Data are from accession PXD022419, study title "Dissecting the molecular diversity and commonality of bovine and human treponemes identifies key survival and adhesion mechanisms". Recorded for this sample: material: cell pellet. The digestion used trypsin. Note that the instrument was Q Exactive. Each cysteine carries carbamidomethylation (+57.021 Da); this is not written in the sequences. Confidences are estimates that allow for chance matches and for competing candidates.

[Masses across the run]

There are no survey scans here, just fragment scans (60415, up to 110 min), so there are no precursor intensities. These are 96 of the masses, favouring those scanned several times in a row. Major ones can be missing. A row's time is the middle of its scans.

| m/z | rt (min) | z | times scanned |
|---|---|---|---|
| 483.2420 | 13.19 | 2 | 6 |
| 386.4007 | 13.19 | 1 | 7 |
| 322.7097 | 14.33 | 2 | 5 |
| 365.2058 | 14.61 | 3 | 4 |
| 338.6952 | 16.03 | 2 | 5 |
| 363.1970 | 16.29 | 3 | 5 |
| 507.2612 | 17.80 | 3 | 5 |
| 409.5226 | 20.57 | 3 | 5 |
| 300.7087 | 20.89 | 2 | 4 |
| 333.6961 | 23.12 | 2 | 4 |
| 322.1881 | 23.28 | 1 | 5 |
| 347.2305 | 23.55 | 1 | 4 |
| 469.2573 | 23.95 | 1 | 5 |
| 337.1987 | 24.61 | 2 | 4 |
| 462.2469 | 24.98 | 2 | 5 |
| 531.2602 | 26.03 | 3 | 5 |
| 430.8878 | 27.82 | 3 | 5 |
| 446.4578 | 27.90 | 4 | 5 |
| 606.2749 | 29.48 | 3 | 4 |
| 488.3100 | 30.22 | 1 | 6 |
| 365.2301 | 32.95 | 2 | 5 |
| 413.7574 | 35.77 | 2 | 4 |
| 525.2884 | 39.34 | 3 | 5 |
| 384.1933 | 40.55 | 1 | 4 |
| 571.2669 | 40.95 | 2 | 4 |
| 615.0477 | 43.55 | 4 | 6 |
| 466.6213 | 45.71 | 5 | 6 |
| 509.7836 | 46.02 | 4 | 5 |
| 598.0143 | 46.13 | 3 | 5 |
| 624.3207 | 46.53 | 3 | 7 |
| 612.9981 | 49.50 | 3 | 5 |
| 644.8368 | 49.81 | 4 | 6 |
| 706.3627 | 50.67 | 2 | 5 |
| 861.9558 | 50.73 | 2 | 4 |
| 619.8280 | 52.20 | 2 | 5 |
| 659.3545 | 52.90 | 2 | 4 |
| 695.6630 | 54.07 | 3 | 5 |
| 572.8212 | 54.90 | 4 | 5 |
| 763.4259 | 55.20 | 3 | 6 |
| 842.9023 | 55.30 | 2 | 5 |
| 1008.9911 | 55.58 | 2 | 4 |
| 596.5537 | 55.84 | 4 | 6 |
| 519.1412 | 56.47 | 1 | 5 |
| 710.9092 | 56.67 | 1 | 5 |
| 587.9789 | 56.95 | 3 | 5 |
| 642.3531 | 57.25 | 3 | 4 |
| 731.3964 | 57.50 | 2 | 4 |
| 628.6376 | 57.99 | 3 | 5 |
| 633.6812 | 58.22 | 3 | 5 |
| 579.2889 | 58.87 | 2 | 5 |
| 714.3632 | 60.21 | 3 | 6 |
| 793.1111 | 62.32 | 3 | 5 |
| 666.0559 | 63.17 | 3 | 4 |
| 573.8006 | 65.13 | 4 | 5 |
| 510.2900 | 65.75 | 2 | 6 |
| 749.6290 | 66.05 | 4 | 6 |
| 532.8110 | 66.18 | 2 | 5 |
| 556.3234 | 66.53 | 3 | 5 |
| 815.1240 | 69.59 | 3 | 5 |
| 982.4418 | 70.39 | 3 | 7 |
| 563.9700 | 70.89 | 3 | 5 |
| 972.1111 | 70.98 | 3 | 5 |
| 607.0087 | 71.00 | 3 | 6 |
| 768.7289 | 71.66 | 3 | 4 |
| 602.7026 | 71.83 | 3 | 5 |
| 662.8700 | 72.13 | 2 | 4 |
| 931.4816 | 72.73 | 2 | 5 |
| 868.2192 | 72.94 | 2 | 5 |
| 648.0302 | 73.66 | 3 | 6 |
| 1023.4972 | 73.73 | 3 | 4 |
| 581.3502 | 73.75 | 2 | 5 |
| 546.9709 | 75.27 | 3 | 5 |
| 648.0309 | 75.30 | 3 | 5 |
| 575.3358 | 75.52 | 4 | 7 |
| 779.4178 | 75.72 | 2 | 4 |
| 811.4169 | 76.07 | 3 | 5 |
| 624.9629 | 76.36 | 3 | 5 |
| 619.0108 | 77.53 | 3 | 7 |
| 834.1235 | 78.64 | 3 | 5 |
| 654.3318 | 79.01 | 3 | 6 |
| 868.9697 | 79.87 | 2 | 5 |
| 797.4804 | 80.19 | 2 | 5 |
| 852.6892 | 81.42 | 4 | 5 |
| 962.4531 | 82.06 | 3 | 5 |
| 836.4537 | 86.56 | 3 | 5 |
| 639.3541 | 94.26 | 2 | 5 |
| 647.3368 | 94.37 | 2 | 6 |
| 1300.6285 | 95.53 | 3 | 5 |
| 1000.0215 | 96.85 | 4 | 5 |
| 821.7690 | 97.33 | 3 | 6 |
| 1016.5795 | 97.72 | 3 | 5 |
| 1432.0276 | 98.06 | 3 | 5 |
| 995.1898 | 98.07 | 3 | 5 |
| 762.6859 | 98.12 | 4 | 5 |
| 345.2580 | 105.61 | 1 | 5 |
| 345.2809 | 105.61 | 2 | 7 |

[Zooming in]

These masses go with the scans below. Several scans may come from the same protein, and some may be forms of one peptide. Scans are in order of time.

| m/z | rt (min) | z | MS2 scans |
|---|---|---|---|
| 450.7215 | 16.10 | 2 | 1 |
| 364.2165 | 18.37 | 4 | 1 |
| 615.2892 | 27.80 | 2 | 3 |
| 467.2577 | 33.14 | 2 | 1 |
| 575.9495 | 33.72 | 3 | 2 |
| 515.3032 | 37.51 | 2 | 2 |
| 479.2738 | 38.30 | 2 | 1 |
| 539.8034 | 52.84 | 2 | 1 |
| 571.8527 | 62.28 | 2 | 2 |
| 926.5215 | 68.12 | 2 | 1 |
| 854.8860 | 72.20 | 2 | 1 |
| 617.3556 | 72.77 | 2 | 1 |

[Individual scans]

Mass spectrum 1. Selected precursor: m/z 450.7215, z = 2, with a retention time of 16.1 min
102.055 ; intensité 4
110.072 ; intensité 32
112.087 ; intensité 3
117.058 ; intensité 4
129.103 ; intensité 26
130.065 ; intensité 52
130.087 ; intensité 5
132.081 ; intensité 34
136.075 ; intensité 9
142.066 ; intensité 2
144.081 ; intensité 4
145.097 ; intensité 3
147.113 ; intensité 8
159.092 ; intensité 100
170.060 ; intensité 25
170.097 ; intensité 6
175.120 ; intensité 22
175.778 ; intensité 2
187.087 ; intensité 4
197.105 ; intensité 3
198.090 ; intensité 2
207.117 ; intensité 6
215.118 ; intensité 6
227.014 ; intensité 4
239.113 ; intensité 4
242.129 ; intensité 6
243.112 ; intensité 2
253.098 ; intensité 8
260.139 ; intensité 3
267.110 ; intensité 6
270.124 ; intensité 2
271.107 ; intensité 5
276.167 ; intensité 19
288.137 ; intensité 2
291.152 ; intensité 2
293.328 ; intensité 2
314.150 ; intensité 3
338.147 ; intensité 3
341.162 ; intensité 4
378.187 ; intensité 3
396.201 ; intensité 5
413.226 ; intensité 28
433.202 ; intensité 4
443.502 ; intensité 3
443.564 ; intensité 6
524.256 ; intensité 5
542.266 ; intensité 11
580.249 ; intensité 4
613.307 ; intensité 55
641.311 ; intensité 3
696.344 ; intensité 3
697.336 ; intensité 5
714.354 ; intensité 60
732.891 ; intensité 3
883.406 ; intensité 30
Peptide candidates: {"WTAEHTR": "very strong"}
Source protein: Uncharacterized protein (TPHV1_20211, A0A0B7GSQ6, Treponema phagedenis)
Fragment annotation: 175.120 is y1; 276.167 is y2; 413.226 is y3; 542.266 is y4; 613.307 is y5; 714.354 is y6; 288.137 is b2; 396.201 is y3-NH3; 524.256 is y4-H2O; 696.344 is y6-H2O; 697.336 is y6-NH3; 270.124 is b2-H2O; 341.162 is b3-H2O; 260.139 is a2; 239.113 is internal HT; 267.110 is internal EH; 338.147 is internal AEH; 102.055 is imm. E; 110.072 is imm. H; 112.087 is imm. R-NH3; 159.092 is imm. W

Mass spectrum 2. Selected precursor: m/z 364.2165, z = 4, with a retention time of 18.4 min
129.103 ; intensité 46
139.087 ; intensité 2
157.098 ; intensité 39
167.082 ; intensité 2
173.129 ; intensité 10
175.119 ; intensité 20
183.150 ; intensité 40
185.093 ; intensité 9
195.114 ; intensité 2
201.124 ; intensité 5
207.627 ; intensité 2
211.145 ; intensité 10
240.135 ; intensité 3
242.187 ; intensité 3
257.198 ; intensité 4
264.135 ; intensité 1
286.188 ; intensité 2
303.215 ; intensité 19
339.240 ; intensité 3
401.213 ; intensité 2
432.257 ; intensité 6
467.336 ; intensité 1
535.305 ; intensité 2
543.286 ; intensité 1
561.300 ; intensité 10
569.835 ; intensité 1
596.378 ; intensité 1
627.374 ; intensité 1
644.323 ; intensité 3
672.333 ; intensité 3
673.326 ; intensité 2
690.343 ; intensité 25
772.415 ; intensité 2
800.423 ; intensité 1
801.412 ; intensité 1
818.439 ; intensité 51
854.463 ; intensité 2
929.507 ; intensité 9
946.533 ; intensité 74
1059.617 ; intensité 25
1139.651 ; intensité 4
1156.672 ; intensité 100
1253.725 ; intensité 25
Peptide candidates: {"TVPLIISLVNDNR": "weak"}
Source protein: Uncharacterized protein (HMPREF9195_01175, A0AA87NQY7, Treponema medium), if the peptide is right
Fragment annotation: 175.119 is y1; 1156.672 is y10; 1253.725 is y11; 201.124 is b2; 1139.651 is y10-NH3; 569.835 is y10-H2O++; 173.129 is a2

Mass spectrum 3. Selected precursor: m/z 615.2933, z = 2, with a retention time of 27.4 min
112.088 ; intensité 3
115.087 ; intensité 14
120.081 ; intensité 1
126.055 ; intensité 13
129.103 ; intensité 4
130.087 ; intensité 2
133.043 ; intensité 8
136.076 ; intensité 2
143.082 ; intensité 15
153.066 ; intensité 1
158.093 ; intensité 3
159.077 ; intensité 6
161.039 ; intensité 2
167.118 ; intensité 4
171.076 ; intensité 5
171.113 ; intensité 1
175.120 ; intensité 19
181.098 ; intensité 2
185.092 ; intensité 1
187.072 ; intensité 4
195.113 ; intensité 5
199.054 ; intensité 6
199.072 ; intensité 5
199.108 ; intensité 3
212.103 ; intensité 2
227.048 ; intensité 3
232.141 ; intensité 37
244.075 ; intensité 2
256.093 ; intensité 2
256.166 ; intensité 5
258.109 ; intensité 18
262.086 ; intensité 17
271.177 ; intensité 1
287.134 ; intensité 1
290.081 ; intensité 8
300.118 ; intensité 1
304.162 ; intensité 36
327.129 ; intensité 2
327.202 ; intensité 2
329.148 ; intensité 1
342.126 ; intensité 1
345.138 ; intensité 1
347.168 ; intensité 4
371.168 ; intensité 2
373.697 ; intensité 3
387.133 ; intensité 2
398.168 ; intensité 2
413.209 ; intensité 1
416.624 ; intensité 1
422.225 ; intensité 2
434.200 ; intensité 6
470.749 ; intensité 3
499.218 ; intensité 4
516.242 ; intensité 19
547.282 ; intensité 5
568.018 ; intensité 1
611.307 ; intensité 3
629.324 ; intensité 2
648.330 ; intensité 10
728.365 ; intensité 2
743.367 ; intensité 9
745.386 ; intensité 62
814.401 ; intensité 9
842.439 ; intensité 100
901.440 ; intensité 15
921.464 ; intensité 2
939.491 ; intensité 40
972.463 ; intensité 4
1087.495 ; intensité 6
Peptide candidates: {"AADASANIPDER": "very strong"}
Source protein: Uncharacterized protein (TPHV1_20211, A0A0B7GSQ6, Treponema phagedenis)
Fragment annotation: 175.120 is y1; 304.162 is y2; 516.242 is y4; 629.324 is y5; 743.367 is y6; 814.401 is y7; 901.440 is y8; 972.463 is y9; 1087.495 is y10; 143.082 is b2; 258.109 is b3; 329.148 is b4; 158.093 is y1-NH3; 287.134 is y2-NH3; 499.218 is y4-NH3; 611.307 is y5-H2O; 398.168 is b5-H2O; 115.087 is a2; 345.138 is internal ADAS; 112.088 is imm. R-NH3

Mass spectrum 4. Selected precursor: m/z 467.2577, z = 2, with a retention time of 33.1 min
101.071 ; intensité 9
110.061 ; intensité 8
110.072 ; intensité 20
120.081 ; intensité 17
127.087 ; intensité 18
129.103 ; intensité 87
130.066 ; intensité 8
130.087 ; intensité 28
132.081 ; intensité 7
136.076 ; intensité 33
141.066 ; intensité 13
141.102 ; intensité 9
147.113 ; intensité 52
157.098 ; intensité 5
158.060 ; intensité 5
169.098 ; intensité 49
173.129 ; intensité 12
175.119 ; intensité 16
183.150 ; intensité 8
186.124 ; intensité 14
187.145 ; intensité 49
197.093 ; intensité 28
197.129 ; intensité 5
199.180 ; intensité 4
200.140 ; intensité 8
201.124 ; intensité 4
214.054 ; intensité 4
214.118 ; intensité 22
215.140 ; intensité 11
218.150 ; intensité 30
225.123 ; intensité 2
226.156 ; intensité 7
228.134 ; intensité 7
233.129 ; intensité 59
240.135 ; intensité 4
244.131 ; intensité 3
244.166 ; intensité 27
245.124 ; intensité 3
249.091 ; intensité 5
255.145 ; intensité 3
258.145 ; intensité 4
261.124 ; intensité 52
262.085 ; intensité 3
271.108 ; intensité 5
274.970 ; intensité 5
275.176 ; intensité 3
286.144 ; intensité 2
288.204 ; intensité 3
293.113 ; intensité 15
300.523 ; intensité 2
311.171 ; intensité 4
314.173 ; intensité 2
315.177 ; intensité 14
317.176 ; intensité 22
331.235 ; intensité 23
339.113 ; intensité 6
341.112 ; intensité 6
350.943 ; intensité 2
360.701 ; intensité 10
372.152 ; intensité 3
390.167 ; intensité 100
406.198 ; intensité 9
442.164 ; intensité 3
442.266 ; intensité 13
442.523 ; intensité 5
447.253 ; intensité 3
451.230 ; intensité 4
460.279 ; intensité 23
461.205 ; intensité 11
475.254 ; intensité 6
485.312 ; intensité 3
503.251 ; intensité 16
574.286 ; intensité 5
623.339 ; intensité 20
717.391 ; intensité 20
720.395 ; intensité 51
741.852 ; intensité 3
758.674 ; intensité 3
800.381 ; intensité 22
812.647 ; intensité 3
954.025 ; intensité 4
Peptide candidates: {"VNPYEIAK": "very strong"}
Source protein: Uncharacterized protein (TPHV1_20211, A0A0B7GSQ6, Treponema phagedenis)
Fragment annotation: 147.113 is y1; 218.150 is y2; 331.235 is y3; 460.279 is y4; 623.339 is y5; 720.395 is y6; 360.701 is y6++; 214.118 is b2; 311.171 is b3; 129.103 is y1-H2O; 130.087 is y1-NH3; 200.140 is y2-H2O; 201.124 is y2-NH3; 442.266 is y4-H2O; 197.093 is b2-NH3; 186.124 is a2; 314.173 is internal EIA; 390.167 is internal PYE; 406.198 is internal YEI; 503.251 is internal PYEI; 574.286 is internal PYEIA; 136.076 is imm. Y

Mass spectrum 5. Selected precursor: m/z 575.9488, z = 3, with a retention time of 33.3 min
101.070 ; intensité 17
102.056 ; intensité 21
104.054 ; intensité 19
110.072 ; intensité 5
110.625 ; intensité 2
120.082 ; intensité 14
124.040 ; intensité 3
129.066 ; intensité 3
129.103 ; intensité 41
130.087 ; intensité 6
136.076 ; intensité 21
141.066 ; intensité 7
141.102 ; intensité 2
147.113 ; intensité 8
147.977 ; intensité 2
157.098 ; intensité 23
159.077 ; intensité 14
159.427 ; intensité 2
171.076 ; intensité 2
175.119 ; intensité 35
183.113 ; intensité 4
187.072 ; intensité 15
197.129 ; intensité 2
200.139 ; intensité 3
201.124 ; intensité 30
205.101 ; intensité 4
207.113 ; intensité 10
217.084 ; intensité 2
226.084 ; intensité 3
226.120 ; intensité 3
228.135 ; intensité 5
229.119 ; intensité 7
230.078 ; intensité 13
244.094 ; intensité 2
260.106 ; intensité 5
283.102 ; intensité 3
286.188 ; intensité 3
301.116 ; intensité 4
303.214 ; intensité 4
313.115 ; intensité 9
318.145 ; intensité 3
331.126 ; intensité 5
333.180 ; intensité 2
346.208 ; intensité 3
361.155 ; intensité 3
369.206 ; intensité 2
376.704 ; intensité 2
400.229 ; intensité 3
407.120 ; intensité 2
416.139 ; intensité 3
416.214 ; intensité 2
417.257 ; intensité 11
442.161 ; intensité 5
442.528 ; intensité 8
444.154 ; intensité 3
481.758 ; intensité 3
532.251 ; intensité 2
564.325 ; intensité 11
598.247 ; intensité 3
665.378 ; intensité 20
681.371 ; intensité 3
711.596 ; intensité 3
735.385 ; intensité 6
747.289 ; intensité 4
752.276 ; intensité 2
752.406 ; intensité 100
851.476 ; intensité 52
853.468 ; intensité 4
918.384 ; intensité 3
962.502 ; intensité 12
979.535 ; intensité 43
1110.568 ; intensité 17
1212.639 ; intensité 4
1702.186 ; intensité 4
Peptide candidates: {"VGENDTMQVSTFNKR": "very strong"}
Source protein: Uncharacterized protein (TPHV1_20211, A0A0B7GSQ6, Treponema phagedenis)
Fragment annotation: 175.119 is y1; 303.214 is y2; 417.257 is y3; 564.325 is y4; 665.378 is y5; 752.406 is y6; 376.704 is y6++; 851.476 is y7; 979.535 is y8; 1110.568 is y9; 157.098 is b2; 747.289 is b7; 286.188 is y2-NH3; 400.229 is y3-NH3; 735.385 is y6-NH3; 962.502 is y8-NH3; 481.758 is y8-NH3++; 598.247 is b6-H2O; 129.103 is a2; 159.077 is internal GE-CO; 187.072 is internal GE; 200.139 is internal QV-CO; 217.084 is internal DT; 226.084 is internal EN-H2O; 228.135 is internal QV; 230.078 is internal ND; 244.094 is internal EN; 260.106 is internal MQ; 283.102 is internal GEN-H2O; 301.116 is internal GEN; 313.115 is internal NDT-H2O; 331.126 is internal NDT; 361.155 is internal TMQ; 416.139 is internal GEND; 416.214 is internal QVST; 101.070 is imm. Q; 102.056 is imm. E; 104.054 is imm. M; 120.082 is imm. F

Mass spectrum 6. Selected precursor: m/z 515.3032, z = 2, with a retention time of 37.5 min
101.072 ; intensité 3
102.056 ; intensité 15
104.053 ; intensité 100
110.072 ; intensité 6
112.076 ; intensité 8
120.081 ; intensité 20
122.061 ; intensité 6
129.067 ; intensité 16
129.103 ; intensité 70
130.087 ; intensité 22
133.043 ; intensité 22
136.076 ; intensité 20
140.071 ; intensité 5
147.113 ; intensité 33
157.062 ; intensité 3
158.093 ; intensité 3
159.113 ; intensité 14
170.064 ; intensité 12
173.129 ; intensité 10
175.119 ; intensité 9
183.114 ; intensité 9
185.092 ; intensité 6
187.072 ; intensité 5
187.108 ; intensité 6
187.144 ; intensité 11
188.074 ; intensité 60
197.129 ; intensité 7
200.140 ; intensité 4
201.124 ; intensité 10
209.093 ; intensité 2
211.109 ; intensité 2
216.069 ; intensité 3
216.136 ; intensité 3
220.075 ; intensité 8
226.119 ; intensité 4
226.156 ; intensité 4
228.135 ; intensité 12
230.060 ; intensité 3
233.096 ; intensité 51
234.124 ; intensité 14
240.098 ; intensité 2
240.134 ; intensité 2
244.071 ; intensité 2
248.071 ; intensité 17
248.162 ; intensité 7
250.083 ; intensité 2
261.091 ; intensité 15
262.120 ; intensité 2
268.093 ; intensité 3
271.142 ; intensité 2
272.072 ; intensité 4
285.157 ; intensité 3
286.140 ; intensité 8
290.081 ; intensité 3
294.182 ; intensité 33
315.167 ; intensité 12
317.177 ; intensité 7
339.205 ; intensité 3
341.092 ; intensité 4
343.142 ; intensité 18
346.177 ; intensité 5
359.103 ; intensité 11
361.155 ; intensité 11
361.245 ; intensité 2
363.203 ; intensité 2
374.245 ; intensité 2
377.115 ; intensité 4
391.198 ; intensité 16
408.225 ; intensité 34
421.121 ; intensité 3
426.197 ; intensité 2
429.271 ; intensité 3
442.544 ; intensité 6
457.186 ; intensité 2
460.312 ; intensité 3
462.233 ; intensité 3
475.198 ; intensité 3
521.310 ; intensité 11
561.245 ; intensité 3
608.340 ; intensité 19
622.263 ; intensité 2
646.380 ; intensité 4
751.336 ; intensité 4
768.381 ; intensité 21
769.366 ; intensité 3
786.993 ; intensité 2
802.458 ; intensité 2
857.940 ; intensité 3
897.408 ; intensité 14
Peptide candidates: {"INGVGEVLTK": "strong"}
Source protein: a variant or close relative of Uncharacterized protein (TPHV1_20211, A0A0B7GSQ6, Treponema phagedenis)
Fragment annotation: 147.113 is y1; 248.162 is y2; 361.245 is y3; 460.312 is y4; 646.380 is y6; 802.458 is y8; 228.135 is b2; 285.157 is b3; 129.103 is y1-H2O; 130.087 is y1-NH3; 211.109 is b2-NH3; 200.140 is a2; 102.056 is imm. E
Probably mixed in: MECSLNFK [z=2] - 261.091 is b2; 294.182 is y2; 408.225 is y3; 421.121 is b3; 521.310 is y4; 608.340 is y5

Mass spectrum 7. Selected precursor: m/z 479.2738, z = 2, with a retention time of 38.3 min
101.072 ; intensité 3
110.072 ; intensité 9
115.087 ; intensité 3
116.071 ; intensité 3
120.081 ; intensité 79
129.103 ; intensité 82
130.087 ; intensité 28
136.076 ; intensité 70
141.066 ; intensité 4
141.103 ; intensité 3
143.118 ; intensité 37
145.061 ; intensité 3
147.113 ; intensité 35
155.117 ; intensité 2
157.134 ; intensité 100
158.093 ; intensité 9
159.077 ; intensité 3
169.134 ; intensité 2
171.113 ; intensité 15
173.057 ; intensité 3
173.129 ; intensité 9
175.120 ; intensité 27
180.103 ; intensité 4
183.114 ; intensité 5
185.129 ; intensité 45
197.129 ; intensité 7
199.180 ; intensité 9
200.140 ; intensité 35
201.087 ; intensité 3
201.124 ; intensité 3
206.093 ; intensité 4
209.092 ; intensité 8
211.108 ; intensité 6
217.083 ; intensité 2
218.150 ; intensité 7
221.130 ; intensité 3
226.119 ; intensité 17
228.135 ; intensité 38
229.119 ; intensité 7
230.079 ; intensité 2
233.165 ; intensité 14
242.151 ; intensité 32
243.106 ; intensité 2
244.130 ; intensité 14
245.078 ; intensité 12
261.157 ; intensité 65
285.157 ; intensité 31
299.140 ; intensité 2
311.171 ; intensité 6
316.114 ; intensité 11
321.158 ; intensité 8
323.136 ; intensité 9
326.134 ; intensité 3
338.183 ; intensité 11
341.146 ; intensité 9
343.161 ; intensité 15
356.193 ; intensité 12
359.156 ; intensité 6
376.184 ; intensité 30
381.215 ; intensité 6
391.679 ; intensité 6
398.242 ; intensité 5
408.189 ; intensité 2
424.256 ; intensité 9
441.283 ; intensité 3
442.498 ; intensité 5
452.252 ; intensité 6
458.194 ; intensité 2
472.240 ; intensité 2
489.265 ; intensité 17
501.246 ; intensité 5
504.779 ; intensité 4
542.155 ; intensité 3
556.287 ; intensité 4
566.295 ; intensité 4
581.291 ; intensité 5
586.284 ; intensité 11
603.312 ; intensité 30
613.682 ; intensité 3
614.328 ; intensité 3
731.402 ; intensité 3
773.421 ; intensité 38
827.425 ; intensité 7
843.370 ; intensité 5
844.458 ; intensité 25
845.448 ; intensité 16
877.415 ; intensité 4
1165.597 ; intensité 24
Peptide candidates: {"IAGINLDNK": "very strong"}
Source protein: Uncharacterized protein (TPHV1_20211, A0A0B7GSQ6, Treponema phagedenis)
Fragment annotation: 147.113 is y1; 261.157 is y2; 376.184 is y3; 489.265 is y4; 603.312 is y5; 773.421 is y7; 844.458 is y8; 185.129 is b2; 242.151 is b3; 129.103 is y1-H2O; 130.087 is y1-NH3; 244.130 is y2-NH3; 359.156 is y3-NH3; 472.240 is y4-NH3; 586.284 is y5-NH3; 827.425 is y8-NH3; 452.252 is b5-NH3; 157.134 is a2; 285.157 is internal GIN; 343.161 is internal NLD; 356.193 is internal AGIN; 398.242 is internal GINL

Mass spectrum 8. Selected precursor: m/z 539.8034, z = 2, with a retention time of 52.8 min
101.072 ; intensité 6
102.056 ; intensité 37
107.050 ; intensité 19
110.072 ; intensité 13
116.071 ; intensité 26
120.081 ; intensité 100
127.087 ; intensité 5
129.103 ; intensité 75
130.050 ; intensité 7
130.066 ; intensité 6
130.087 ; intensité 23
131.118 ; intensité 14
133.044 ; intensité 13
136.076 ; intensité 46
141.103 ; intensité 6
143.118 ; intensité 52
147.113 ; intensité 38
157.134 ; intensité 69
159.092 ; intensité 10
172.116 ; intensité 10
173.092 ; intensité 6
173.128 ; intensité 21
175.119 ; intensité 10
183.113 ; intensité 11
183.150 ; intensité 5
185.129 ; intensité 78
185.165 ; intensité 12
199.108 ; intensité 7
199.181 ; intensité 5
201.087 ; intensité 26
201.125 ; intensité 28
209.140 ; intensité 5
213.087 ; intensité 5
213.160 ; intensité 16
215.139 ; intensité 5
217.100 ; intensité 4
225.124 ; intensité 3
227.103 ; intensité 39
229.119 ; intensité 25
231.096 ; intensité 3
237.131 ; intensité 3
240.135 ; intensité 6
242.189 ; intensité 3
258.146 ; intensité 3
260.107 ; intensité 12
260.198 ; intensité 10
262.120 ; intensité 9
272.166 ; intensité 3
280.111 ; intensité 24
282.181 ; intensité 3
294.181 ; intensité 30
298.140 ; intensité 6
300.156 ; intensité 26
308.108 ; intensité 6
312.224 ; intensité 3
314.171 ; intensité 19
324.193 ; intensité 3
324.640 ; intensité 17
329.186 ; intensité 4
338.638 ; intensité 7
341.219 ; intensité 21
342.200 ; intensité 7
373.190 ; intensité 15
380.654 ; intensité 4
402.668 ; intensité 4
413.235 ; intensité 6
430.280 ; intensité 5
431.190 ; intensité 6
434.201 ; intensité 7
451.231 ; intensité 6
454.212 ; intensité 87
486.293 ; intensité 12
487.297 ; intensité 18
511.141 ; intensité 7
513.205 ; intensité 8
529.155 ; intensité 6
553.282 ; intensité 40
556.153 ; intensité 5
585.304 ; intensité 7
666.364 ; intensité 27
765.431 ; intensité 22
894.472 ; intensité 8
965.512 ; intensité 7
Peptide candidates: {"IAEVLVCFK": "very strong"}
Source protein: Uncharacterized protein (TPHV1_20211, A0A0B7GSQ6, Treponema phagedenis)
Fragment annotation: 147.113 is y1; 294.181 is y2; 454.212 is y3; 553.282 is y4; 666.364 is y5; 765.431 is y6; 894.472 is y7; 965.512 is y8; 185.129 is b2; 314.171 is b3; 413.235 is b4; 129.103 is y1-H2O; 130.087 is y1-NH3; 157.134 is a2; 300.156 is internal AEV; 324.193 is internal EVL-H2O; 342.200 is internal EVL; 373.190 is internal LVC; 102.056 is imm. E; 120.081 is imm. F; 133.044 is imm. C(cam)

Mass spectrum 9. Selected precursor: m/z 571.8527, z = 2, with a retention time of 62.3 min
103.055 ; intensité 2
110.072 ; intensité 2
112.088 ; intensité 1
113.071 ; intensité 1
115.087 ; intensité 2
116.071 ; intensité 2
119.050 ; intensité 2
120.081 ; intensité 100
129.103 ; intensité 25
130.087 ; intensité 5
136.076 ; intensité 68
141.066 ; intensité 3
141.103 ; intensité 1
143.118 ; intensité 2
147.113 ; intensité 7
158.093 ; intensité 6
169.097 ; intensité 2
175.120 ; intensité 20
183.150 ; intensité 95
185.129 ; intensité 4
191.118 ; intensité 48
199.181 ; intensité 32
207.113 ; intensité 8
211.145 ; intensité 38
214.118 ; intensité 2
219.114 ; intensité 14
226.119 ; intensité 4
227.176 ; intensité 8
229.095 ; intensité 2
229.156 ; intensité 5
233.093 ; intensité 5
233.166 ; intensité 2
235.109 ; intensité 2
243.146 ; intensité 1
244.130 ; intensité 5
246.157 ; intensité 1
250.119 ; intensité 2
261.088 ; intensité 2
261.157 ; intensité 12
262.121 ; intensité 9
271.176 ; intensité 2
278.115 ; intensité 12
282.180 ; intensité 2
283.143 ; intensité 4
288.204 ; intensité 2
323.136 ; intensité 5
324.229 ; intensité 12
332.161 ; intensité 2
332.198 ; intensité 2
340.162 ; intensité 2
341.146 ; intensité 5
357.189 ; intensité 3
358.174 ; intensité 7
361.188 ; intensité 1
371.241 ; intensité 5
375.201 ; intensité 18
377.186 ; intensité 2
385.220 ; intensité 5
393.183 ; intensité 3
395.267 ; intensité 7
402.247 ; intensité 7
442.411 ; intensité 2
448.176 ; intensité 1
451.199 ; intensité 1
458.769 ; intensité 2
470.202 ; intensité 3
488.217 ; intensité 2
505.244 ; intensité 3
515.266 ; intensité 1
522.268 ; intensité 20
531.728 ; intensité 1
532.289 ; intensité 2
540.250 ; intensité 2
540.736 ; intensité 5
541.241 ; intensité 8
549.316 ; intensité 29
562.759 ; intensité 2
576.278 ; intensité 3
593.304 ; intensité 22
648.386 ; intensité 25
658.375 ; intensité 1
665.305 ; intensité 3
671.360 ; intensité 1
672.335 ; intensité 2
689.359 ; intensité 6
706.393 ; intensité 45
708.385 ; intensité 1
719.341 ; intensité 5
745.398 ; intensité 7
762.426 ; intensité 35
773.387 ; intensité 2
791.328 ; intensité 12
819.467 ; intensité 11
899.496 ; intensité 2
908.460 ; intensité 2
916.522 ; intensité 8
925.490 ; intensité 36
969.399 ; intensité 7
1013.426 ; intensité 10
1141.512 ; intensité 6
Peptide candidates: {"LLPILAFNNK": "very strong"}
Source protein: Uncharacterized protein (TPHV1_20211, A0A0B7GSQ6, Treponema phagedenis)
Fragment annotation: 147.113 is y1; 261.157 is y2; 375.201 is y3; 522.268 is y4; 593.304 is y5; 706.393 is y6; 819.467 is y7; 916.522 is y8; 458.769 is y8++; 227.176 is b2; 324.229 is b3; 129.103 is y1-H2O; 130.087 is y1-NH3; 243.146 is y2-H2O; 244.130 is y2-NH3; 357.189 is y3-H2O; 358.174 is y3-NH3; 505.244 is y4-NH3; 576.278 is y5-NH3; 689.359 is y6-NH3; 899.496 is y8-NH3; 199.181 is a2; 332.198 is internal LAF; 395.267 is internal PILA; 120.081 is imm. F
Probably mixed in: AFYNVFNLR [z=2] - 175.120 is y1; 219.114 is b2; 288.204 is y2; 402.247 is y3; 549.316 is y4; 648.386 is y5; 762.426 is y6; 925.490 is y7

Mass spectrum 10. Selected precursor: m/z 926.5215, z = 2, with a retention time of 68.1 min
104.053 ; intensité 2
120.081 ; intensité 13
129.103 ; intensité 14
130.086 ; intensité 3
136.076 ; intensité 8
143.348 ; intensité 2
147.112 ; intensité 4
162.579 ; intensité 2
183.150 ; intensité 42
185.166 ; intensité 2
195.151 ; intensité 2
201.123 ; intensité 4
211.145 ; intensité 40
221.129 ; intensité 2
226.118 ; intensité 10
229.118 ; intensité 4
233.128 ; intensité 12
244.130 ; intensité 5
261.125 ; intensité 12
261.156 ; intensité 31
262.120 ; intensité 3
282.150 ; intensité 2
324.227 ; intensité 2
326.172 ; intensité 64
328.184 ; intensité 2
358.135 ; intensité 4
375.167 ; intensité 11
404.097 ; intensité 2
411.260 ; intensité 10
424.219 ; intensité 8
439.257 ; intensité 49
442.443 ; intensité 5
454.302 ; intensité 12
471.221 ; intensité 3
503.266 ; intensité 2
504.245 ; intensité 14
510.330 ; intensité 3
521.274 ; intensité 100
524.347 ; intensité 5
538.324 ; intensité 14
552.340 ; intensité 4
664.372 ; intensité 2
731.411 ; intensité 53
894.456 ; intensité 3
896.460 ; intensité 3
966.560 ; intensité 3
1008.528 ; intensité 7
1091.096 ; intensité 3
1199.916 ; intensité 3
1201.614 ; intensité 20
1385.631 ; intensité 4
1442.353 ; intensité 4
Peptide candidates: {"IPIDLVGNADIPLPYNK": "very strong"}
Source protein: Uncharacterized protein (TPHV1_20211, A0A0B7GSQ6, Treponema phagedenis)
Fragment annotation: 147.112 is y1; 261.156 is y2; 424.219 is y3; 521.274 is y4; 731.411 is y6; 1201.614 is y11; 211.145 is b2; 324.227 is b3; 439.257 is b4; 552.340 is b5; 1008.528 is b10; 129.103 is y1-H2O; 130.086 is y1-NH3; 244.130 is y2-NH3; 503.266 is y4-H2O; 504.245 is y4-NH3; 183.150 is a2; 411.260 is a4; 524.347 is a5; 201.123 is internal ID-CO; 229.118 is internal ID; 233.128 is internal PY-CO; 261.125 is internal PY; 326.172 is internal PID; 328.184 is internal DLV; 358.135 is internal GNAD; 375.167 is internal PYN; 538.324 is internal PIDLV; 136.076 is imm. Y

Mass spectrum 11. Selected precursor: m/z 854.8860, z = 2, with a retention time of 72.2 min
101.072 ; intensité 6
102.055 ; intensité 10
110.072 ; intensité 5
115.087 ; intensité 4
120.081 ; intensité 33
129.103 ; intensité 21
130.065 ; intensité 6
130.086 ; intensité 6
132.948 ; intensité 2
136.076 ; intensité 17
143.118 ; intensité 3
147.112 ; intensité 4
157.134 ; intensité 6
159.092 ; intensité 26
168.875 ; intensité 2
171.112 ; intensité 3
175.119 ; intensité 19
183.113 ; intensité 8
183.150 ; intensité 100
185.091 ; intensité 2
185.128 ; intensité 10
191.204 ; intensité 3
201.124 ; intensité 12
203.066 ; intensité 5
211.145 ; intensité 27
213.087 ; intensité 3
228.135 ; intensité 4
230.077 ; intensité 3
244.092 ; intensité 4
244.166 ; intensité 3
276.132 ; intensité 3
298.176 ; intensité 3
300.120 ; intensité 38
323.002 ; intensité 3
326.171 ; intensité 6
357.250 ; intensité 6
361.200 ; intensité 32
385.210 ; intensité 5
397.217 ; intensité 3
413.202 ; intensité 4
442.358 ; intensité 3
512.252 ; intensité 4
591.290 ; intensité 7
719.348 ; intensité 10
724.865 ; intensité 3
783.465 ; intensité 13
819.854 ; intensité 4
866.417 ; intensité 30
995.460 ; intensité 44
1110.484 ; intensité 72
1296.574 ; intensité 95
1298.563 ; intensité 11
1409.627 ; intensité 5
Peptide candidates: {"SDPIWDEFQTEWR": "very strong"}
Source protein: Uncharacterized protein (TPHV1_20211, A0A0B7GSQ6, Treponema phagedenis)
Fragment annotation: 175.119 is y1; 361.200 is y2; 591.290 is y4; 719.348 is y5; 866.417 is y6; 995.460 is y7; 1110.484 is y8; 1296.574 is y9; 203.066 is b2; 300.120 is b3; 413.202 is b4; 385.210 is a4; 183.150 is internal PI-CO; 185.091 is internal DP-CO; 211.145 is internal PI; 213.087 is internal DP; 326.171 is internal DPI; 512.252 is internal DPIW; 101.072 is imm. Q; 102.055 is imm. E; 120.081 is imm. F; 159.092 is imm. W

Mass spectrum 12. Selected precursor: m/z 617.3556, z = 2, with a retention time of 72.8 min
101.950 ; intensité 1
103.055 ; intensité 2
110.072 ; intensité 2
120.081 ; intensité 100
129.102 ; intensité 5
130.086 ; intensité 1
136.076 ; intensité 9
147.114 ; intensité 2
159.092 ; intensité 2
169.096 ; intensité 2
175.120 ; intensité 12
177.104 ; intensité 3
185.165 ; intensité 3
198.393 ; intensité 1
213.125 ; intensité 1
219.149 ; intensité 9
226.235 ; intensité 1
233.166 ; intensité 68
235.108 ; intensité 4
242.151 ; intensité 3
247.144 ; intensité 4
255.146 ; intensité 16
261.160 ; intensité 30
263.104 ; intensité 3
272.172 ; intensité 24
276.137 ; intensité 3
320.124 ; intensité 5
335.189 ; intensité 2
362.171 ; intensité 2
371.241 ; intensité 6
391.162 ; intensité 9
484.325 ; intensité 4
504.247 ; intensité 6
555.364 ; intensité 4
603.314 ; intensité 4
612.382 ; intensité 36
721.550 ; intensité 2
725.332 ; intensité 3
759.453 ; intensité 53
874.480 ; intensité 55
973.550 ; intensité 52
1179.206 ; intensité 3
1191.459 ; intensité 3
Peptide candidates: {"LFVDFGALVPR": "very strong"}
Source protein: Uncharacterized protein (TPHV1_20211, A0A0B7GSQ6, Treponema phagedenis)
Fragment annotation: 175.120 is y1; 272.172 is y2; 371.241 is y3; 484.325 is y4; 555.364 is y5; 612.382 is y6; 759.453 is y7; 874.480 is y8; 973.550 is y9; 261.160 is b2; 255.146 is y2-NH3; 233.166 is a2; 219.149 is internal FV-CO; 235.108 is internal DF-CO; 242.151 is internal GAL; 247.144 is internal FV; 263.104 is internal DF; 276.137 is internal FGA; 320.124 is internal DFG; 362.171 is internal FVD; 391.162 is internal DFGA; 120.081 is imm. F

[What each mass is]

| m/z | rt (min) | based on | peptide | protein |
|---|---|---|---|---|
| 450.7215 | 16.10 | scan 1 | WTAEHTR | Uncharacterized protein (A0A0B7GSQ6) |
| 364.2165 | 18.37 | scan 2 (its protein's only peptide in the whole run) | TVPLIISLVNDNR (uncertain) | Uncharacterized protein (A0AA87NQY7), if the peptide is right (rests on one peptide) |
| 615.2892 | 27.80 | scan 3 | AADASANIPDER | Uncharacterized protein (A0A0B7GSQ6) |
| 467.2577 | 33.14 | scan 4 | VNPYEIAK | Uncharacterized protein (A0A0B7GSQ6) |
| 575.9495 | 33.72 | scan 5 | VGENDTMQVSTFNKR | Uncharacterized protein (A0A0B7GSQ6) |
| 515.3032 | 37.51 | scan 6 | INGVGEVLTK | a variant or close relative of Uncharacterized protein (A0A0B7GSQ6) |
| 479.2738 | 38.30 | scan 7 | IAGINLDNK | Uncharacterized protein (A0A0B7GSQ6) |
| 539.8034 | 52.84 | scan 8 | IAEVLVCFK | Uncharacterized protein (A0A0B7GSQ6) |
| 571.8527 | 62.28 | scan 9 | LLPILAFNNK | Uncharacterized protein (A0A0B7GSQ6) |
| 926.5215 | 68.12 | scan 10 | IPIDLVGNADIPLPYNK | Uncharacterized protein (A0A0B7GSQ6) |
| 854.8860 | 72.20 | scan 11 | SDPIWDEFQTEWR | Uncharacterized protein (A0A0B7GSQ6) |
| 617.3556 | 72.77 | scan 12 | LFVDFGALVPR | Uncharacterized protein (A0A0B7GSQ6) |

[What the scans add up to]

- Scans 1, 3, 4, 5, 6, 7, 8, 9, 10, 11 and 12: 11 peptides of Uncharacterized protein (TPHV1_20211, A0A0B7GSQ6, Treponema phagedenis) or of its close relatives.